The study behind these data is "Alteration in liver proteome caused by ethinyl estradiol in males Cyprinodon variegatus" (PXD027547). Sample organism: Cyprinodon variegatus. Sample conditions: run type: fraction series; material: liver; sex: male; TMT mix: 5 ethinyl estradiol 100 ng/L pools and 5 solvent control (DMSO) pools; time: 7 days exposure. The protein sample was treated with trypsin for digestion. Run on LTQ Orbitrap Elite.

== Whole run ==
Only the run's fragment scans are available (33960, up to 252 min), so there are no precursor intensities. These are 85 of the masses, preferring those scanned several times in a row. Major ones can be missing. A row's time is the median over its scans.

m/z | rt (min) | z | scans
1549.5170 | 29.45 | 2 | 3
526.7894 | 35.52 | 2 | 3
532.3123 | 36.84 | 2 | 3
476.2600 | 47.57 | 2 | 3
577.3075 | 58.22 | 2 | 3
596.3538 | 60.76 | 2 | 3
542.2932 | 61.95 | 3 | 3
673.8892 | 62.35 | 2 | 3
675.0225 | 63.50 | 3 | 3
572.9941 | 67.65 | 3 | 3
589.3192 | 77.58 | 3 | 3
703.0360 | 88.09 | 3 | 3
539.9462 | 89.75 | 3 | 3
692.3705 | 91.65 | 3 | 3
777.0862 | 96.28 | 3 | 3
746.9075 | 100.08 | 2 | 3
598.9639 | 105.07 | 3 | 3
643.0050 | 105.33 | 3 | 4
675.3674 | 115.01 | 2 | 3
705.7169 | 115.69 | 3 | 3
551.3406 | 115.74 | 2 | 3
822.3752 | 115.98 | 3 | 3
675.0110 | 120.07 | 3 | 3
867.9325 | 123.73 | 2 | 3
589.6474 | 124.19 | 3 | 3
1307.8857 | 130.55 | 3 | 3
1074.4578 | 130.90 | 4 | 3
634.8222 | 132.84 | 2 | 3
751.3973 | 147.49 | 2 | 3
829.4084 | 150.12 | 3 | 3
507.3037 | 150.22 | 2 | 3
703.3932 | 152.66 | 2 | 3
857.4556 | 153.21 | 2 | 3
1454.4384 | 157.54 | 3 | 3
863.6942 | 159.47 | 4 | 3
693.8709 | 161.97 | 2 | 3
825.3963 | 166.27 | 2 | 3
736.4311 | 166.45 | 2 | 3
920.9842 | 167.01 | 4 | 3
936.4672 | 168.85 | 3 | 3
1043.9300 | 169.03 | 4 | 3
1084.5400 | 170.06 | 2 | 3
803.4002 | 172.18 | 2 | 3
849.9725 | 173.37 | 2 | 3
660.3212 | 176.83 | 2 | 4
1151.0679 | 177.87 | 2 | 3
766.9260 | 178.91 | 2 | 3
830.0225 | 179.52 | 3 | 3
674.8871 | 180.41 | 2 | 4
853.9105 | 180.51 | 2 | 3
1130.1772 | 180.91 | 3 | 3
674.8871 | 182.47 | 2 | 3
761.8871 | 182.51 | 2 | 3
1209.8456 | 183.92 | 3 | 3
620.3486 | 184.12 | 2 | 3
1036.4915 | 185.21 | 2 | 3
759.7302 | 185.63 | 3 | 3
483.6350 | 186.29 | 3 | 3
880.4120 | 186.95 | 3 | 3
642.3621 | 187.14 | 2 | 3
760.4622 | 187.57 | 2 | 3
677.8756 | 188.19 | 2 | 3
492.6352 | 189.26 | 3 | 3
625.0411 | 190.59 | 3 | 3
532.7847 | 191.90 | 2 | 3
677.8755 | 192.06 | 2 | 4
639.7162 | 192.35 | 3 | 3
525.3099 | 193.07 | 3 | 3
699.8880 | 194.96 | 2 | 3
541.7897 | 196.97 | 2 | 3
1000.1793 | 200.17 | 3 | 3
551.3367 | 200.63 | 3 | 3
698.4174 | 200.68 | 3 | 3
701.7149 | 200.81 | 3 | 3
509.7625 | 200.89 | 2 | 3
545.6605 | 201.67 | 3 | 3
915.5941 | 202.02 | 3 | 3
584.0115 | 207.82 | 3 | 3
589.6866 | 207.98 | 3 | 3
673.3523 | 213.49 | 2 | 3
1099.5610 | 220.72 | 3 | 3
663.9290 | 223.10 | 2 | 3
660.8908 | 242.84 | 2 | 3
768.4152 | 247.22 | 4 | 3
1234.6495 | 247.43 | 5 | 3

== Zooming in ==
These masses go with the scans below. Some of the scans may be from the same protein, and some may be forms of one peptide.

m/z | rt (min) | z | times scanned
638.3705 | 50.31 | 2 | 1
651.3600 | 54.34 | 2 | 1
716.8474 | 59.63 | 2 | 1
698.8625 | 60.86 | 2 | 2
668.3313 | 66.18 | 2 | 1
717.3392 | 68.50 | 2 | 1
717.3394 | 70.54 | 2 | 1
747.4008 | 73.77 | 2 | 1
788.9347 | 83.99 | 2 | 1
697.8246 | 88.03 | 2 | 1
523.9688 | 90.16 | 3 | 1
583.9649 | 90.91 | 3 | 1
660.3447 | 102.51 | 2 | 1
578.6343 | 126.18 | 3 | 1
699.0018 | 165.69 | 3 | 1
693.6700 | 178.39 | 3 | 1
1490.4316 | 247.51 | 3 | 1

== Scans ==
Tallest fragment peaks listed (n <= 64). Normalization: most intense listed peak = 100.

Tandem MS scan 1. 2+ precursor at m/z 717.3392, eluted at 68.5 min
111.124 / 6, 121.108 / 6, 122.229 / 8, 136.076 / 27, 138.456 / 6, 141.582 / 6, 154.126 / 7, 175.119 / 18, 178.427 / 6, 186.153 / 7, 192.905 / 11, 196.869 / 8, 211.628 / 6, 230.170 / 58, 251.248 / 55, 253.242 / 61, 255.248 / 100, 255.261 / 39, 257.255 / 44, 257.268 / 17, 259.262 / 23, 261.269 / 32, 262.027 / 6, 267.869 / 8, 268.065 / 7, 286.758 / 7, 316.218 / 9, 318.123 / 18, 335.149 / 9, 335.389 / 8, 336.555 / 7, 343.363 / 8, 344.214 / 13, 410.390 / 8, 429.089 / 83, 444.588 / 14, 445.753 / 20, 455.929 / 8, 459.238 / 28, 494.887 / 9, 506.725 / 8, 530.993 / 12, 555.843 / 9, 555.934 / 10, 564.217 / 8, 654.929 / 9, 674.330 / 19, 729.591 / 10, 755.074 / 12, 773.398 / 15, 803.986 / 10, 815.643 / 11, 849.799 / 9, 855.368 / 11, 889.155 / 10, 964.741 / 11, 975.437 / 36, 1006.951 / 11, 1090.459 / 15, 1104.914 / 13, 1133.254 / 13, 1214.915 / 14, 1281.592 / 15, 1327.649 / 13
Putative IDs:
1. [TMT6plex]-NN[Deamidated]SQVYYC[Carbamidomethyl]R, probability 0.99
Source protein: Acyl-coenzyme A oxidase (A0A3Q2GIA7)
Fragment ions: 136.076 immonium Y, 175.119 y(1), 230.170 tag ion, 316.218 a(1), 318.123 y(2)-NH3, 335.149 y(2), 344.214 b(1), 459.238 b(2), 674.330 b(4), 773.398 b(5), 975.437 y(7), 1090.459 y(8)

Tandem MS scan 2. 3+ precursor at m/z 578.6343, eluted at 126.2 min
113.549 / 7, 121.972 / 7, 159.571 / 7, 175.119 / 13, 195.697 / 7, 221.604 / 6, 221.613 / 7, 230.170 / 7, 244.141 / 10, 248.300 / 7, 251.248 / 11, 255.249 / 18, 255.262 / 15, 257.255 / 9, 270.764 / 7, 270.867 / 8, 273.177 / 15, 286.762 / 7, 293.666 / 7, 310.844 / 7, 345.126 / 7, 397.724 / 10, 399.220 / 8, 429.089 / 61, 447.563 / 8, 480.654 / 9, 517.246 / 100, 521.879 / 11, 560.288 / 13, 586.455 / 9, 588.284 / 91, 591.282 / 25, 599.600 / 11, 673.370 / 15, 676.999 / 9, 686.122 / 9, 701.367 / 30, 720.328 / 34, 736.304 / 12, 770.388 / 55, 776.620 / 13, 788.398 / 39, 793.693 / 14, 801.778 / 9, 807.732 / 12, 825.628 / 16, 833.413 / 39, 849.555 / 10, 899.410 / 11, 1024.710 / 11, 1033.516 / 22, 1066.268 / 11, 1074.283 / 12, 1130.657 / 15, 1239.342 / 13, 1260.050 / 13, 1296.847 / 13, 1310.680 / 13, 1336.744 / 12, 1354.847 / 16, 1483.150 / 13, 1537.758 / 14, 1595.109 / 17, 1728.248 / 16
Putative IDs:
1. [TMT6plex]-GDDALSILENSQSR, probability 0.99
Source protein: CDK5 regulatory subunit associated protein 3 (A0A3Q2CX43)
Fragment ions: 175.119 y(1), 230.170 tag ion, 244.141 y(2)-H2O, 517.246 b(3), 560.288 a(4), 588.284 b(4), 591.282 y(5), 673.370 a(5), 701.367 b(5), 720.328 y(6), 770.388 b(6)-H2O, 788.398 b(6), 833.413 y(7)

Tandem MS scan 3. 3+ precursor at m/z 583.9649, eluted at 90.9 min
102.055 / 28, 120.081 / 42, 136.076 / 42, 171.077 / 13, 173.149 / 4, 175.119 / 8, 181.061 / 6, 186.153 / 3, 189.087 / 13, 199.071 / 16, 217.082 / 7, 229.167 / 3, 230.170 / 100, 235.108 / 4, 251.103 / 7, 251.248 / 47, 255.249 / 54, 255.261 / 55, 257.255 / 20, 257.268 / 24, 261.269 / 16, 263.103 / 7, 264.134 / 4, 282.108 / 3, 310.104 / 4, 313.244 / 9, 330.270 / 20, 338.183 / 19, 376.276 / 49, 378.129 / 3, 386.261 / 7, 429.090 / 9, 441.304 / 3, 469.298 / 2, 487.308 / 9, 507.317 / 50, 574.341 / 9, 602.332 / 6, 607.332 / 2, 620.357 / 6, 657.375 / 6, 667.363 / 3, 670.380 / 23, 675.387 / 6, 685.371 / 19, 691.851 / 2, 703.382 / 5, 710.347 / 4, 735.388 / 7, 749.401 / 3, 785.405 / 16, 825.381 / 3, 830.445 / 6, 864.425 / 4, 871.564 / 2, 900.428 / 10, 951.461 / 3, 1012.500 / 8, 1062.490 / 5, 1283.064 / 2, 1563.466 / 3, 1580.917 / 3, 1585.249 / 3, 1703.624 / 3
Putative IDs:
1. ESEK[TMT6plex]FDDYMK[TMT6plex], probability 0.99
Source protein: Cellular retinoic acid-binding protein 1 (A0A3Q2CK43)
Fragment ions: 102.055 a(1), 120.081 immonium F, 136.076 immonium Y, 189.087 a(2), 199.071 b(2)-H2O, 217.082 b(2), 230.170 tag ion, 376.276 y(1), 378.129 internal FDD, 507.317 y(2), 574.341 internal SEK[TMT6plex], 620.357 internal K[TMT6plex]FD, 670.380 y(3), 675.387 a(4), 685.371 b(4)-H2O, 703.382 b(4), 735.388 internal K[TMT6plex]FDD, 749.401 internal EK[TMT6plex]FD, 785.405 y(4), 900.428 y(5), 1062.490 b(7)-H2O

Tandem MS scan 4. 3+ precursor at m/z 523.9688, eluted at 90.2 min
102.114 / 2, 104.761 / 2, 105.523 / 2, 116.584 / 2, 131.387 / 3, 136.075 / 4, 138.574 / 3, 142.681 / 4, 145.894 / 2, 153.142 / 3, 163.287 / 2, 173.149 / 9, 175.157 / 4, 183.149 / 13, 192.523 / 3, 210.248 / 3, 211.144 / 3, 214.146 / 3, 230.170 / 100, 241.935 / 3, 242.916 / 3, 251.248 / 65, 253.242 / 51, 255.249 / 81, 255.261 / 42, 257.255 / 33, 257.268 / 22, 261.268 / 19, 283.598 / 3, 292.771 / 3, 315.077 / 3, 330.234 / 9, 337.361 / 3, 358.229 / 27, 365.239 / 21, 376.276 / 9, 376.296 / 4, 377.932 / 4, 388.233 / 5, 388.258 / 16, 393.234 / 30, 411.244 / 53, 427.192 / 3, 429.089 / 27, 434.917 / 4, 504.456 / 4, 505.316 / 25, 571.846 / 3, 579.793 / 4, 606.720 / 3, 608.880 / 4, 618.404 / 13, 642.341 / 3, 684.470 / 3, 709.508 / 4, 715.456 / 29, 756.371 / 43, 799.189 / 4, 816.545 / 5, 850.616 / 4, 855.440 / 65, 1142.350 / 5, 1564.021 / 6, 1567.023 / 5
Putative IDs:
1. [TMT6plex]-QPGEDVPIEK[TMT6plex], probability 0.99
Source protein: Acyl-coenzyme A oxidase (A0A3Q2GIA7)
Fragment ions: 230.170 tag ion, 330.234 a(1), 358.229 b(1), 376.276 y(1), 505.316 y(2), 618.404 y(3), 715.456 y(4), 756.371 b(5), 855.440 b(6)

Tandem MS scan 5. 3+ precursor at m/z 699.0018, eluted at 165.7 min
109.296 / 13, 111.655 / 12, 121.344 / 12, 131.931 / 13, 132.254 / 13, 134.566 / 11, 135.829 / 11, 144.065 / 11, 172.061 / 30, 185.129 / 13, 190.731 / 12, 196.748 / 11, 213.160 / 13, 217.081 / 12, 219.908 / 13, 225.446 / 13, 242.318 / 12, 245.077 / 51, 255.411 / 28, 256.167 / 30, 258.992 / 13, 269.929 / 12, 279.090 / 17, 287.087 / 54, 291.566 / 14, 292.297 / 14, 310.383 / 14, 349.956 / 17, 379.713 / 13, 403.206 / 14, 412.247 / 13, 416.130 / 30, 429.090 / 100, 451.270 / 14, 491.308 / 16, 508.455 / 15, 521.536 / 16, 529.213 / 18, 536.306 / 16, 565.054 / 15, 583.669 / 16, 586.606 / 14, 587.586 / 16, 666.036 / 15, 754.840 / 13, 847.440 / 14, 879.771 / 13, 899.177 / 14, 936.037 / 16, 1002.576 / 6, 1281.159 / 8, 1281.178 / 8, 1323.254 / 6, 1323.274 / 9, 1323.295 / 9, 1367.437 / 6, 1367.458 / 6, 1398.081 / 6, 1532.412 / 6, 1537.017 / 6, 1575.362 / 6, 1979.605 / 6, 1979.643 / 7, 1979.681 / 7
Putative IDs:
1. [Acetyl]-EDEIAALVVDNGSGM[Oxidation]C[Carbamidomethyl]K[TMT6plex], probability 0.90
Source protein: Actin gamma 1 (ACTG1, A0A3Q2CCN4)
Fragment ions: 144.065 a(1), 172.061 b(1), 287.087 b(2), 416.130 b(3), 529.213 b(4), 536.306 y(2)

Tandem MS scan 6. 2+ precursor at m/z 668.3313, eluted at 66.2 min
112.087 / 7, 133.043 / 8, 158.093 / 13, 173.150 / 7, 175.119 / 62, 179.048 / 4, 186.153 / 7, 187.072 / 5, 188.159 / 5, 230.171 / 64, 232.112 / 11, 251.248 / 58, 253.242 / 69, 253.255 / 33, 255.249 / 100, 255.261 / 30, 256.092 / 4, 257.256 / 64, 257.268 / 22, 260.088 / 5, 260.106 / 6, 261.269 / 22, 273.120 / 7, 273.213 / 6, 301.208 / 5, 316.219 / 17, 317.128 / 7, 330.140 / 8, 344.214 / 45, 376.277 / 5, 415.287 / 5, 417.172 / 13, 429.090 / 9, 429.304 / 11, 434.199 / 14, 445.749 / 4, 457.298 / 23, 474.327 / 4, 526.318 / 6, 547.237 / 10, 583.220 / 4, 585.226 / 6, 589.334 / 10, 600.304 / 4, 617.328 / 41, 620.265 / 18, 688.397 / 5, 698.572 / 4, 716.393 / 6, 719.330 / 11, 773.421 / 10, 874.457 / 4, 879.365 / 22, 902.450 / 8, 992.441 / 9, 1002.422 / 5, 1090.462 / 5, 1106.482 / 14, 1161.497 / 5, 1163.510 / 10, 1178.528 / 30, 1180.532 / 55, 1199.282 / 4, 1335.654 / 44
Putative IDs:
1. [TMT6plex]-NIC[Carbamidomethyl]VGESGDR, probability 0.99
Source protein: Large ribosomal subunit protein uL5 (A0A3Q2DCD6)
Fragment ions: 112.087 immonium R-NH3, 133.043 immonium C(cam), 158.093 y(1)-NH3, 175.119 y(1), 230.171 tag ion, 260.088 internal SGD, 273.120 y(2)-NH3, 316.219 a(1), 317.128 internal C[Carbamidomethyl]VG, 330.140 y(3)-NH3, 344.214 b(1), 417.172 y(4)-NH3, 429.304 a(2), 434.199 y(4), 457.298 b(2), 589.334 a(3), 600.304 b(3)-NH3, 617.328 b(3), 620.265 y(6), 688.397 a(4), 716.393 b(4), 719.330 y(7), 773.421 b(5), 879.365 y(8), 902.450 b(6), 992.441 y(9), 1335.654 prec

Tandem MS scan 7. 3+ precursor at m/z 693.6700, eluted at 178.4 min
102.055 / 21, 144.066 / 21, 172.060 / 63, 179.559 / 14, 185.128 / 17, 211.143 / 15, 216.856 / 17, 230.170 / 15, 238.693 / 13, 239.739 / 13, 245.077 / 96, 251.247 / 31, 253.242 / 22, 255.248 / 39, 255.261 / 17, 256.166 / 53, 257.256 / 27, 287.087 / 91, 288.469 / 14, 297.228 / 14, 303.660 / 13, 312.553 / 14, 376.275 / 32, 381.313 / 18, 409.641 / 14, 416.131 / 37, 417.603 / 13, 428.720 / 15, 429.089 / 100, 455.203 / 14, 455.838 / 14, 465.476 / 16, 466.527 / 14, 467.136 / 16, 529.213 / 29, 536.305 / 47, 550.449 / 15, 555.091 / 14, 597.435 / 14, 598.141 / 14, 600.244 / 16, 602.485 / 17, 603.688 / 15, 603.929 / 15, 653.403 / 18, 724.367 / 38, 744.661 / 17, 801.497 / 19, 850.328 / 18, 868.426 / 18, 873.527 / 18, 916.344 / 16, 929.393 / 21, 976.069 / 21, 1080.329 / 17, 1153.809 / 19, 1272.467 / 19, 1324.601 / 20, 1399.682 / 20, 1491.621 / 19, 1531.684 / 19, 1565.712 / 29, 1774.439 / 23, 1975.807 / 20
Relative to scan 5, this peptide measures about 16.00 Da lighter. Shared peaks include that scan's b(1), b(2), b(3), b(4) and y(2).
Putative IDs:
1. [Acetyl]-EDEIAALVVDNGSGMC[Carbamidomethyl]K[TMT6plex], probability 0.99
Source protein: Actin gamma 1 (ACTG1, A0A3Q2CCN4)
Fragment ions: 102.055 immonium E, 144.066 a(1), 172.060 b(1), 230.170 tag ion, 256.166 internal IAA, 287.087 b(2), 376.275 y(1), 416.131 b(3), 529.213 b(4), 536.305 y(2), 600.244 b(5), 724.367 y(4), 868.426 y(6)

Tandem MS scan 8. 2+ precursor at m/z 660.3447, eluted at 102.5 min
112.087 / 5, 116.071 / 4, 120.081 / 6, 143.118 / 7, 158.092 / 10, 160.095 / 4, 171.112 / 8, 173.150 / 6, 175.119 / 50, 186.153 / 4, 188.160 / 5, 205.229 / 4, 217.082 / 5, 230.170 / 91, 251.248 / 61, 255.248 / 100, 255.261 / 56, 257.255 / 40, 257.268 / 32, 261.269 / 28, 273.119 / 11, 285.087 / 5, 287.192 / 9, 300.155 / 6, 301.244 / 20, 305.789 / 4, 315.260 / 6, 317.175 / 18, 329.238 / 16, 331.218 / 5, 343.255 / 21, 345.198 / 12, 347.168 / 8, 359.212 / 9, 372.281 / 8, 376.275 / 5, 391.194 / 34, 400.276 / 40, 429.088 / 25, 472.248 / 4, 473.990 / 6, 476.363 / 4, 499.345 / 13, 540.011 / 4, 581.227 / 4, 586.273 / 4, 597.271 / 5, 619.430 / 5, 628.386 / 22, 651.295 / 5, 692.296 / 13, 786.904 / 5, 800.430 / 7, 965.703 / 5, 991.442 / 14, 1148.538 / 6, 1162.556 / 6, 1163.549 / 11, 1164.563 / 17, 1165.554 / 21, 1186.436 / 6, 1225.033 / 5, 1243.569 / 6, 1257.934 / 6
Putative IDs:
1. [TMT6plex]-VAVEWDTDR, probability 0.65
Source protein: Soluble calcium-activated nucleotidase 1 (A0A3Q2E1T9), if the peptide is right
Fragment ions: 112.087 immonium R-NH3, 158.092 y(1)-NH3, 175.119 y(1), 230.170 tag ion, 273.119 y(2)-NH3, 300.155 internal AVE, 301.244 a(1), 329.238 b(1), 372.281 a(2), 391.194 y(3), 400.276 b(2), 499.345 b(3), 628.386 b(4), 692.296 y(5), 991.442 y(8)

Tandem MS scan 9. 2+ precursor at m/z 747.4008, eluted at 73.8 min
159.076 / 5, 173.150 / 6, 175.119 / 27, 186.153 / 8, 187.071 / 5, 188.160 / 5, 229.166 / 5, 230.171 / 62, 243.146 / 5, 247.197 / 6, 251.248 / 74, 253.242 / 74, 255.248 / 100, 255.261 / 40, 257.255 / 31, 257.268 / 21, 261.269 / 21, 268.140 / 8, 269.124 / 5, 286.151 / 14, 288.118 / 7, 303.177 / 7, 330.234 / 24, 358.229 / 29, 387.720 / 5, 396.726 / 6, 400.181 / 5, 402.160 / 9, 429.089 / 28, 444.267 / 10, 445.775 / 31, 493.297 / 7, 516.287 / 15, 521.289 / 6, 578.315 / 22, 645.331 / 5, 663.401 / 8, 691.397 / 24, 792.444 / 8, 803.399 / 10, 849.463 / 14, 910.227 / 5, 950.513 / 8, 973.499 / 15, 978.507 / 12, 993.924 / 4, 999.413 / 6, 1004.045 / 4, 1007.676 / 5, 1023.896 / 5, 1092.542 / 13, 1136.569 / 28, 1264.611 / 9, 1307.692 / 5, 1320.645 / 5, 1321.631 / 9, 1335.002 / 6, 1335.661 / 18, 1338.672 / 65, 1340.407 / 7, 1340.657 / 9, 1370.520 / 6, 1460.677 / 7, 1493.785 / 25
Putative IDs:
1. [TMT6plex]-QYGITGENVQR, probability 0.99
Source protein: CDK5 regulatory subunit associated protein 3 (A0A3Q2CX43)
Fragment ions: 175.119 y(1), 230.171 tag ion, 286.151 y(2)-NH3, 288.118 internal TGE, 303.177 y(2), 330.234 a(1), 358.229 b(1), 400.181 internal GENV, 402.160 internal TGEN, 493.297 a(2), 516.287 y(4), 521.289 b(2), 578.315 b(3), 645.331 y(5), 663.401 a(4), 691.397 b(4), 792.444 b(5), 803.399 y(7), 849.463 b(6), 950.513 a(7), 973.499 y(9), 978.507 b(7), 1092.542 b(8), 1136.569 y(10), 1493.785 prec

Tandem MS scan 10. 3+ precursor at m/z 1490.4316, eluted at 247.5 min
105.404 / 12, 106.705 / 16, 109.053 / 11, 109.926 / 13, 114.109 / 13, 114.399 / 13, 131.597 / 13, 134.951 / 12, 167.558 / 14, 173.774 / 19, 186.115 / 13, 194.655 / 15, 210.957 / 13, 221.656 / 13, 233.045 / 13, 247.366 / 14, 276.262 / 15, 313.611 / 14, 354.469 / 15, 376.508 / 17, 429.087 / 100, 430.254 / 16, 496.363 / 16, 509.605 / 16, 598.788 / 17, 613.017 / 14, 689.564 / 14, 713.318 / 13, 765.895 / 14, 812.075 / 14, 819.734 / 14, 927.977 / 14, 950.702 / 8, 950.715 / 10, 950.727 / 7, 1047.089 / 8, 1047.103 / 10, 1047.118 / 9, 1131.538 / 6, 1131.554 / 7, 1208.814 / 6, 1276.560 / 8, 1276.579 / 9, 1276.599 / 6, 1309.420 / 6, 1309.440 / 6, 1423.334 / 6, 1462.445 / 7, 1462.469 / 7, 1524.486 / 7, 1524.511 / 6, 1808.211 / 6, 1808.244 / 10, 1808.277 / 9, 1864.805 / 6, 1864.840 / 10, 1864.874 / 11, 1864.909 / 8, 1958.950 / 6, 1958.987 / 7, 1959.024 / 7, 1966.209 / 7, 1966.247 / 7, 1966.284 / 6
Putative IDs: unknown

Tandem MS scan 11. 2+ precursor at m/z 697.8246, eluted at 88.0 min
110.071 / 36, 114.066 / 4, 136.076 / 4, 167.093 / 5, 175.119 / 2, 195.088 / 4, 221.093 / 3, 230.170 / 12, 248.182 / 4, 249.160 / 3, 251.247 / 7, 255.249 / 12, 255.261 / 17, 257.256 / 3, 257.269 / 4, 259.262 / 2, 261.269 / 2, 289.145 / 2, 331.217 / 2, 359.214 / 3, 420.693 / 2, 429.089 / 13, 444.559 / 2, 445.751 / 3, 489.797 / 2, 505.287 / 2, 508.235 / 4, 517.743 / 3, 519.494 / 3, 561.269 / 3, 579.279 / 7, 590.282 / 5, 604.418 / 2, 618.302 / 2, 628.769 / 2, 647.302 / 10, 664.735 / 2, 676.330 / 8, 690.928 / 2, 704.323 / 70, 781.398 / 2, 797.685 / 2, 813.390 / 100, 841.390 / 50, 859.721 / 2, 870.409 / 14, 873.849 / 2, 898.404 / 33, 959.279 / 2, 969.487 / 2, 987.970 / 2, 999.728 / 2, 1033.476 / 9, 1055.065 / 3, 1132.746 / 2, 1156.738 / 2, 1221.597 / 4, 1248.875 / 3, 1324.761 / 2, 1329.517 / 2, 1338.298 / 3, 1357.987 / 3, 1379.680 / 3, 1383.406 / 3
Putative IDs:
1. [TMT6plex]-EAC[Carbamidomethyl]GGHGYLAM, probability 0.95
Source protein: Acyl-coenzyme A oxidase (A0A3Q2GIA7)
Fragment ions: 110.071 immonium H, 136.076 immonium Y, 167.093 internal GH-CO, 195.088 internal GH, 221.093 y(2), 230.170 tag ion, 331.217 a(1), 359.214 b(1), 590.282 b(3), 647.302 b(4), 676.330 a(5), 704.323 b(5), 813.390 a(6), 841.390 b(6), 870.409 a(7), 898.404 b(7)

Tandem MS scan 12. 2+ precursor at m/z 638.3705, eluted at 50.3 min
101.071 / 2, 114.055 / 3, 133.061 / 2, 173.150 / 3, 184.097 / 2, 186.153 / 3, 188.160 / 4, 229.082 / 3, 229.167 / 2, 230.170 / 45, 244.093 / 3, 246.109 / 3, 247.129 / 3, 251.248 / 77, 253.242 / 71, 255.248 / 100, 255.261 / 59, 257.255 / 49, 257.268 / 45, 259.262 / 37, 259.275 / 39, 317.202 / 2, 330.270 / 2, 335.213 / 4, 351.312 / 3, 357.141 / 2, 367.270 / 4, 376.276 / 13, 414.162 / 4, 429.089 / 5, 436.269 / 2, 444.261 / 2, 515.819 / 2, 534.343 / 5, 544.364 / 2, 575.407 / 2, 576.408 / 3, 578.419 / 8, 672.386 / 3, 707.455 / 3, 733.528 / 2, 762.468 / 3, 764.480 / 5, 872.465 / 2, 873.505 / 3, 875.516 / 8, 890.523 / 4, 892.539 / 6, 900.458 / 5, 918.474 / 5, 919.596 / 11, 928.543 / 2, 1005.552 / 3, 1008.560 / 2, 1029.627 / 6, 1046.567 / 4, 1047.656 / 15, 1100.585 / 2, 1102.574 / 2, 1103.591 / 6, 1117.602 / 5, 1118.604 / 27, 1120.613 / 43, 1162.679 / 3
Putative IDs:
1. [Acetyl]-ADQGEK[TMT6plex]K[TMT6plex], probability 0.90
Source protein: Large ribosomal subunit protein uL5 (A0A3Q2DCD6)
Fragment ions: 101.071 immonium Q, 114.055 b(1), 229.082 b(2), 230.170 tag ion, 357.141 b(3), 376.276 y(1), 414.162 b(4), 515.819 y(5)-NH3^2, 733.528 y(2), 872.465 a(6), 900.458 b(6), 919.596 y(4), 1047.656 y(5), 1162.679 y(6)

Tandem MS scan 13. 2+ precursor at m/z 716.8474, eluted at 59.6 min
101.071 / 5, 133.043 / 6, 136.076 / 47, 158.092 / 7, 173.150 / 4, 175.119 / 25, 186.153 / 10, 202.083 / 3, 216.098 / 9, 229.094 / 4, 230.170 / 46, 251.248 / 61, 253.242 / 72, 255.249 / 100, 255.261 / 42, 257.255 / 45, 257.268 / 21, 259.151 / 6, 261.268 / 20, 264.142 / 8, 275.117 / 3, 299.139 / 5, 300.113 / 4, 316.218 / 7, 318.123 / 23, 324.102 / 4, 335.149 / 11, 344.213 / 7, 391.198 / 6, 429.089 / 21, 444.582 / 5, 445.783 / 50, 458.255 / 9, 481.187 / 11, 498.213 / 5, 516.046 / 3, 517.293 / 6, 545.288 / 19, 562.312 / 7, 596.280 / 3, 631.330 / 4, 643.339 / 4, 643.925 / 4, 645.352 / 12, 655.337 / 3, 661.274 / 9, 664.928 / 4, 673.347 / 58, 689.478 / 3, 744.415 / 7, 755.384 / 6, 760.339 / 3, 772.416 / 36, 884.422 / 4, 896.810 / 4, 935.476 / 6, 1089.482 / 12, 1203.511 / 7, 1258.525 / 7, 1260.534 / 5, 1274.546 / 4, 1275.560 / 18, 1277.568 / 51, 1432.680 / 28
Compared with scan 1, the neutral mass is about 0.98 Da lighter. Recurring here: that scan's b(1), y(1) and y(2). Moved by the same mass: that scan's b(2) to 458.255, b(4) to 673.347, b(5) to 772.416, y(8) to 1089.482.
Putative IDs:
1. [TMT6plex]-NNSQVYYC[Carbamidomethyl]R, probability 0.99
Source protein: Acyl-coenzyme A oxidase (A0A3Q2GIA7)
Fragment ions: 101.071 immonium Q, 133.043 immonium C(cam), 136.076 immonium Y, 158.092 y(1)-NH3, 175.119 y(1), 230.170 tag ion, 316.218 a(1), 318.123 y(2)-NH3, 335.149 y(2), 344.213 b(1), 391.198 internal QVY, 458.255 b(2), 481.187 y(3)-NH3, 498.213 y(3), 517.293 a(3), 545.288 b(3), 645.352 a(4), 655.337 b(4)-H2O, 661.274 y(4), 673.347 b(4), 744.415 a(5), 755.384 b(5)-NH3, 760.339 y(5), 772.416 b(5), 935.476 b(6), 1089.482 y(8), 1432.680 prec

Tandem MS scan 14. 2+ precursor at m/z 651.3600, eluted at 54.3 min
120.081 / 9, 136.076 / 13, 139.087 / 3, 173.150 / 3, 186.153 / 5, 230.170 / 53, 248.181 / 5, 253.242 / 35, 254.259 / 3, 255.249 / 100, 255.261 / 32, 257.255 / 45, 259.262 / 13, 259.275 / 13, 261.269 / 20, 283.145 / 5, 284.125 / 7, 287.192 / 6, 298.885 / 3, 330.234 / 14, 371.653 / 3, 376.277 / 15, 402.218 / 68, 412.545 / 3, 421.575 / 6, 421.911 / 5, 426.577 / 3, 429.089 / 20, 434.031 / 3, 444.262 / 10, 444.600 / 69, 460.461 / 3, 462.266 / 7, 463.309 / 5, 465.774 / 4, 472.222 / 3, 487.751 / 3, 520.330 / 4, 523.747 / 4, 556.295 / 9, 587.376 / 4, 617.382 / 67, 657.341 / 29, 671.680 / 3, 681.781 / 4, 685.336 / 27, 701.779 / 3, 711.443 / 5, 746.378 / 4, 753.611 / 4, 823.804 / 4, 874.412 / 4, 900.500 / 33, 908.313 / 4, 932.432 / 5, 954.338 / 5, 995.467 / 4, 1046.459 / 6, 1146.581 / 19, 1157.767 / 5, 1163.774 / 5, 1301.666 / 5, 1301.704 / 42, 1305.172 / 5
Putative IDs:
1. [TMT6plex]-GDPGEPGSK[TMT6plex], probability 0.99
Source protein: Collagen, type VI, alpha 1 (A0A3Q2E7W9)
Fragment ions: 230.170 tag ion, 284.125 internal PGE, 287.192 b(1), 376.277 y(1), 402.218 b(2), 463.309 y(2), 520.330 y(3), 556.295 b(4), 617.382 y(4), 657.341 a(5), 685.336 b(5), 900.500 y(7), 1301.704 prec

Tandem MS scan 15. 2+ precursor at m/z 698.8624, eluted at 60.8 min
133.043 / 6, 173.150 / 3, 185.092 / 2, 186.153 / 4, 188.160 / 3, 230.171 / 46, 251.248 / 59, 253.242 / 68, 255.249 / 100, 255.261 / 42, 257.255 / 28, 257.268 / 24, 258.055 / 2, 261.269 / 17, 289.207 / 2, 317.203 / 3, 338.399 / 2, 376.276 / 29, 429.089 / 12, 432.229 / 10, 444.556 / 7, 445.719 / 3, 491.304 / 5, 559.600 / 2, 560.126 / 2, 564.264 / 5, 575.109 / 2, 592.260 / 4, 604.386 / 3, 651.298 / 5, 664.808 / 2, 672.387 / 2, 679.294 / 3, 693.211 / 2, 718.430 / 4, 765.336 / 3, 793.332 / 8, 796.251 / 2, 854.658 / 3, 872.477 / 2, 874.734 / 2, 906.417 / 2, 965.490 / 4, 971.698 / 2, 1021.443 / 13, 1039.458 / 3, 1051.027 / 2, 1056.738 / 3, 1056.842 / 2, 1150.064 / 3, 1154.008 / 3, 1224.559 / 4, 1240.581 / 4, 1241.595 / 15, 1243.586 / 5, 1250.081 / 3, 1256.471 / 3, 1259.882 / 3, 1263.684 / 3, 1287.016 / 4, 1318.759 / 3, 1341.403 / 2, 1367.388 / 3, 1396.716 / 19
Putative IDs:
1. [TMT6plex]-SDC[Carbamidomethyl]SNIDK[TMT6plex], probability 0.99
Source protein: MOB-like protein phocein (A0A3Q2FFT5)
Fragment ions: 133.043 immonium C(cam), 230.171 tag ion, 289.207 a(1), 317.203 b(1), 376.276 y(1), 432.229 b(2), 491.304 y(2), 564.264 a(3), 592.260 b(3), 604.386 y(3), 651.298 a(4), 679.294 b(4), 718.430 y(4), 765.336 a(5), 793.332 b(5), 906.417 b(6), 965.490 y(6), 1021.443 b(7), 1396.716 prec

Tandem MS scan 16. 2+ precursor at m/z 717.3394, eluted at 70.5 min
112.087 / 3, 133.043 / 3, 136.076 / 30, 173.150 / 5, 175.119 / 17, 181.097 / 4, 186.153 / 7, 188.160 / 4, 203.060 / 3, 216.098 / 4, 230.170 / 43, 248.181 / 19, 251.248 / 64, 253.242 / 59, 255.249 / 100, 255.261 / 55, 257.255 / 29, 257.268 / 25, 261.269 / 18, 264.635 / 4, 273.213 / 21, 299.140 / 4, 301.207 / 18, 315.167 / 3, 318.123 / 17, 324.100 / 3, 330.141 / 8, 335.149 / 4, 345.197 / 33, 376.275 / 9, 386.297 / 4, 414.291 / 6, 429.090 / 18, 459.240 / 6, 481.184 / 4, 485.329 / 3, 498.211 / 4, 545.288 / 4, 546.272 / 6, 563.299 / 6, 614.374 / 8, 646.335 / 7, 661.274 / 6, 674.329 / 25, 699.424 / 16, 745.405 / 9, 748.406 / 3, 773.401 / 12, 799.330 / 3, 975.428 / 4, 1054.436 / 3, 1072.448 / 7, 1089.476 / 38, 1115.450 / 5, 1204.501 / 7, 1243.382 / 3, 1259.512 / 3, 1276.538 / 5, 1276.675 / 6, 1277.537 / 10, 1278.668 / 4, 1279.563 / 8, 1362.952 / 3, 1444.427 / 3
Same precursor as scan 1, but 2 min later. A modification may sit on another residue here, which would move the fragments between the two sites. The peaks in common include scan 1's b(2), b(4), b(5), y(1), y(2) and y(7).
Putative IDs:
1. [TMT6plex]-N[Deamidated]NSQVYYC[Carbamidomethyl]R, probability 0.99
Source protein: Acyl-coenzyme A oxidase (A0A3Q2GIA7)
Fragment ions: 112.087 immonium R-NH3, 133.043 immonium C(cam), 136.076 immonium Y, 175.119 y(1), 230.170 tag ion, 315.167 internal SQV, 318.123 y(2)-NH3, 330.141 internal NSQ, 335.149 y(2), 345.197 b(1), 459.240 b(2), 481.184 y(3)-NH3, 498.211 y(3), 546.272 b(3), 646.335 a(4), 661.274 y(4), 674.329 b(4), 745.405 a(5), 773.401 b(5), 975.428 y(7), 1072.448 y(8)-NH3, 1089.476 y(8)

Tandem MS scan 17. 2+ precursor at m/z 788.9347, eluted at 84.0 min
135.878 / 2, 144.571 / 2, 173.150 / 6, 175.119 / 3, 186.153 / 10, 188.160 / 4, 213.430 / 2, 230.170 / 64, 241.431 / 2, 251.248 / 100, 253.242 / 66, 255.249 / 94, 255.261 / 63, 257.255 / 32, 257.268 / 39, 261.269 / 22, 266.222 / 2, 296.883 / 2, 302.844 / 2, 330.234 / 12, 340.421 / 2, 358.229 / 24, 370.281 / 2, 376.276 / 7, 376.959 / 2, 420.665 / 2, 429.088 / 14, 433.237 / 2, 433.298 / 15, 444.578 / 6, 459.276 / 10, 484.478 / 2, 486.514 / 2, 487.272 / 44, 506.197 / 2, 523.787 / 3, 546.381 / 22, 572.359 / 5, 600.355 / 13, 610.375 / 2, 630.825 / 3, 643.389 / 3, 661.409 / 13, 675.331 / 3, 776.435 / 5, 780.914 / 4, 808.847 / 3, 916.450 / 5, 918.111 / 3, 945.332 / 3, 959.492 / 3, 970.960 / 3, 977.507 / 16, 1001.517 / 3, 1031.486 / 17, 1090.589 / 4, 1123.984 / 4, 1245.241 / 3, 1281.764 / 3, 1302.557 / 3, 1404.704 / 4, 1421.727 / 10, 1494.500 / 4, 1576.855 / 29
Putative IDs:
1. [TMT6plex]-QEISNDDLGK[TMT6plex], probability 0.99
Source protein: a variant or close relative of Cholesterol 24-hydroxylase (A0A3Q2E3A8)
Fragment ions: 230.170 tag ion, 330.234 a(1), 358.229 b(1), 376.276 y(1), 433.298 y(2), 459.276 a(2), 487.272 b(2), 546.381 y(3), 572.359 a(3), 600.355 b(3), 661.409 y(4), 776.435 y(5), 916.450 b(6), 959.492 y(7)-H2O, 977.507 y(7), 1031.486 b(7), 1090.589 y(8), 1576.855 prec

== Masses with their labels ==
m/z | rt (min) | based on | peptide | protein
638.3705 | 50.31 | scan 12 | [Acetyl]-ADQGEK[TMT6plex]K[TMT6plex] | Large ribosomal subunit protein uL5 (A0A3Q2DCD6)
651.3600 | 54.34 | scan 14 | [TMT6plex]-GDPGEPGSK[TMT6plex] | Collagen, type VI, alpha 1 (A0A3Q2E7W9)
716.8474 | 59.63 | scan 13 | [TMT6plex]-NNSQVYYC[Carbamidomethyl]R | Acyl-coenzyme A oxidase (A0A3Q2GIA7)
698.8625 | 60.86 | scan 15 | [TMT6plex]-SDC[Carbamidomethyl]SNIDK[TMT6plex] | MOB-like protein phocein (A0A3Q2FFT5)
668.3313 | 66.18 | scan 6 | [TMT6plex]-NIC[Carbamidomethyl]VGESGDR | Large ribosomal subunit protein uL5 (A0A3Q2DCD6)
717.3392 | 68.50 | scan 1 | [TMT6plex]-NN[Deamidated]SQVYYC[Carbamidomethyl]R | Acyl-coenzyme A oxidase (A0A3Q2GIA7)
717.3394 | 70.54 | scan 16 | [TMT6plex]-N[Deamidated]NSQVYYC[Carbamidomethyl]R | Acyl-coenzyme A oxidase (A0A3Q2GIA7)
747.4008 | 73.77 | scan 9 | [TMT6plex]-QYGITGENVQR | CDK5 regulatory subunit associated protein 3 (A0A3Q2CX43)
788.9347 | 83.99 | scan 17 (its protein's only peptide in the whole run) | [TMT6plex]-QEISNDDLGK[TMT6plex] | a variant or close relative of Cholesterol 24-hydroxylase (A0A3Q2E3A8) (rests on one peptide)
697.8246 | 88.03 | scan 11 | [TMT6plex]-EAC[Carbamidomethyl]GGHGYLAM | Acyl-coenzyme A oxidase (A0A3Q2GIA7)
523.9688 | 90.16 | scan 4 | [TMT6plex]-QPGEDVPIEK[TMT6plex] | Acyl-coenzyme A oxidase (A0A3Q2GIA7)
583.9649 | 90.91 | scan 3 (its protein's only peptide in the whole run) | ESEK[TMT6plex]FDDYMK[TMT6plex] | Cellular retinoic acid-binding protein 1 (A0A3Q2CK43) (rests on one peptide)
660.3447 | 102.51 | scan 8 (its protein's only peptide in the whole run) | [TMT6plex]-VAVEWDTDR (uncertain) | Soluble calcium-activated nucleotidase 1 (A0A3Q2E1T9), if the peptide is right (rests on one peptide)
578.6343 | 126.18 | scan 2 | [TMT6plex]-GDDALSILENSQSR | CDK5 regulatory subunit associated protein 3 (A0A3Q2CX43)
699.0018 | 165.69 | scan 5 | [Acetyl]-EDEIAALVVDNGSGM[Oxidation]C[Carbamidomethyl]K[TMT6plex] | ACTG1
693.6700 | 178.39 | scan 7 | [Acetyl]-EDEIAALVVDNGSGMC[Carbamidomethyl]K[TMT6plex] | ACTG1
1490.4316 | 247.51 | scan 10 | unassigned | -

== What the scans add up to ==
- Scans 1, 4, 11, 13 and 16: 3 peptides of Acyl-coenzyme A oxidase (A0A3Q2GIA7). These scans cover residues 26-35, 386-396 and 510-518 of its 643 residues.
- Scans 2 and 9: 2 peptides of CDK5 regulatory subunit associated protein 3 (A0A3Q2CX43). These scans cover residues 167-177 and 337-350 of its 557 residues.
- Scans 6 and 12: 2 peptides of Large ribosomal subunit protein uL5 (A0A3Q2DCD6). These scans cover residues 2-8 and 23-32 of its 178 residues.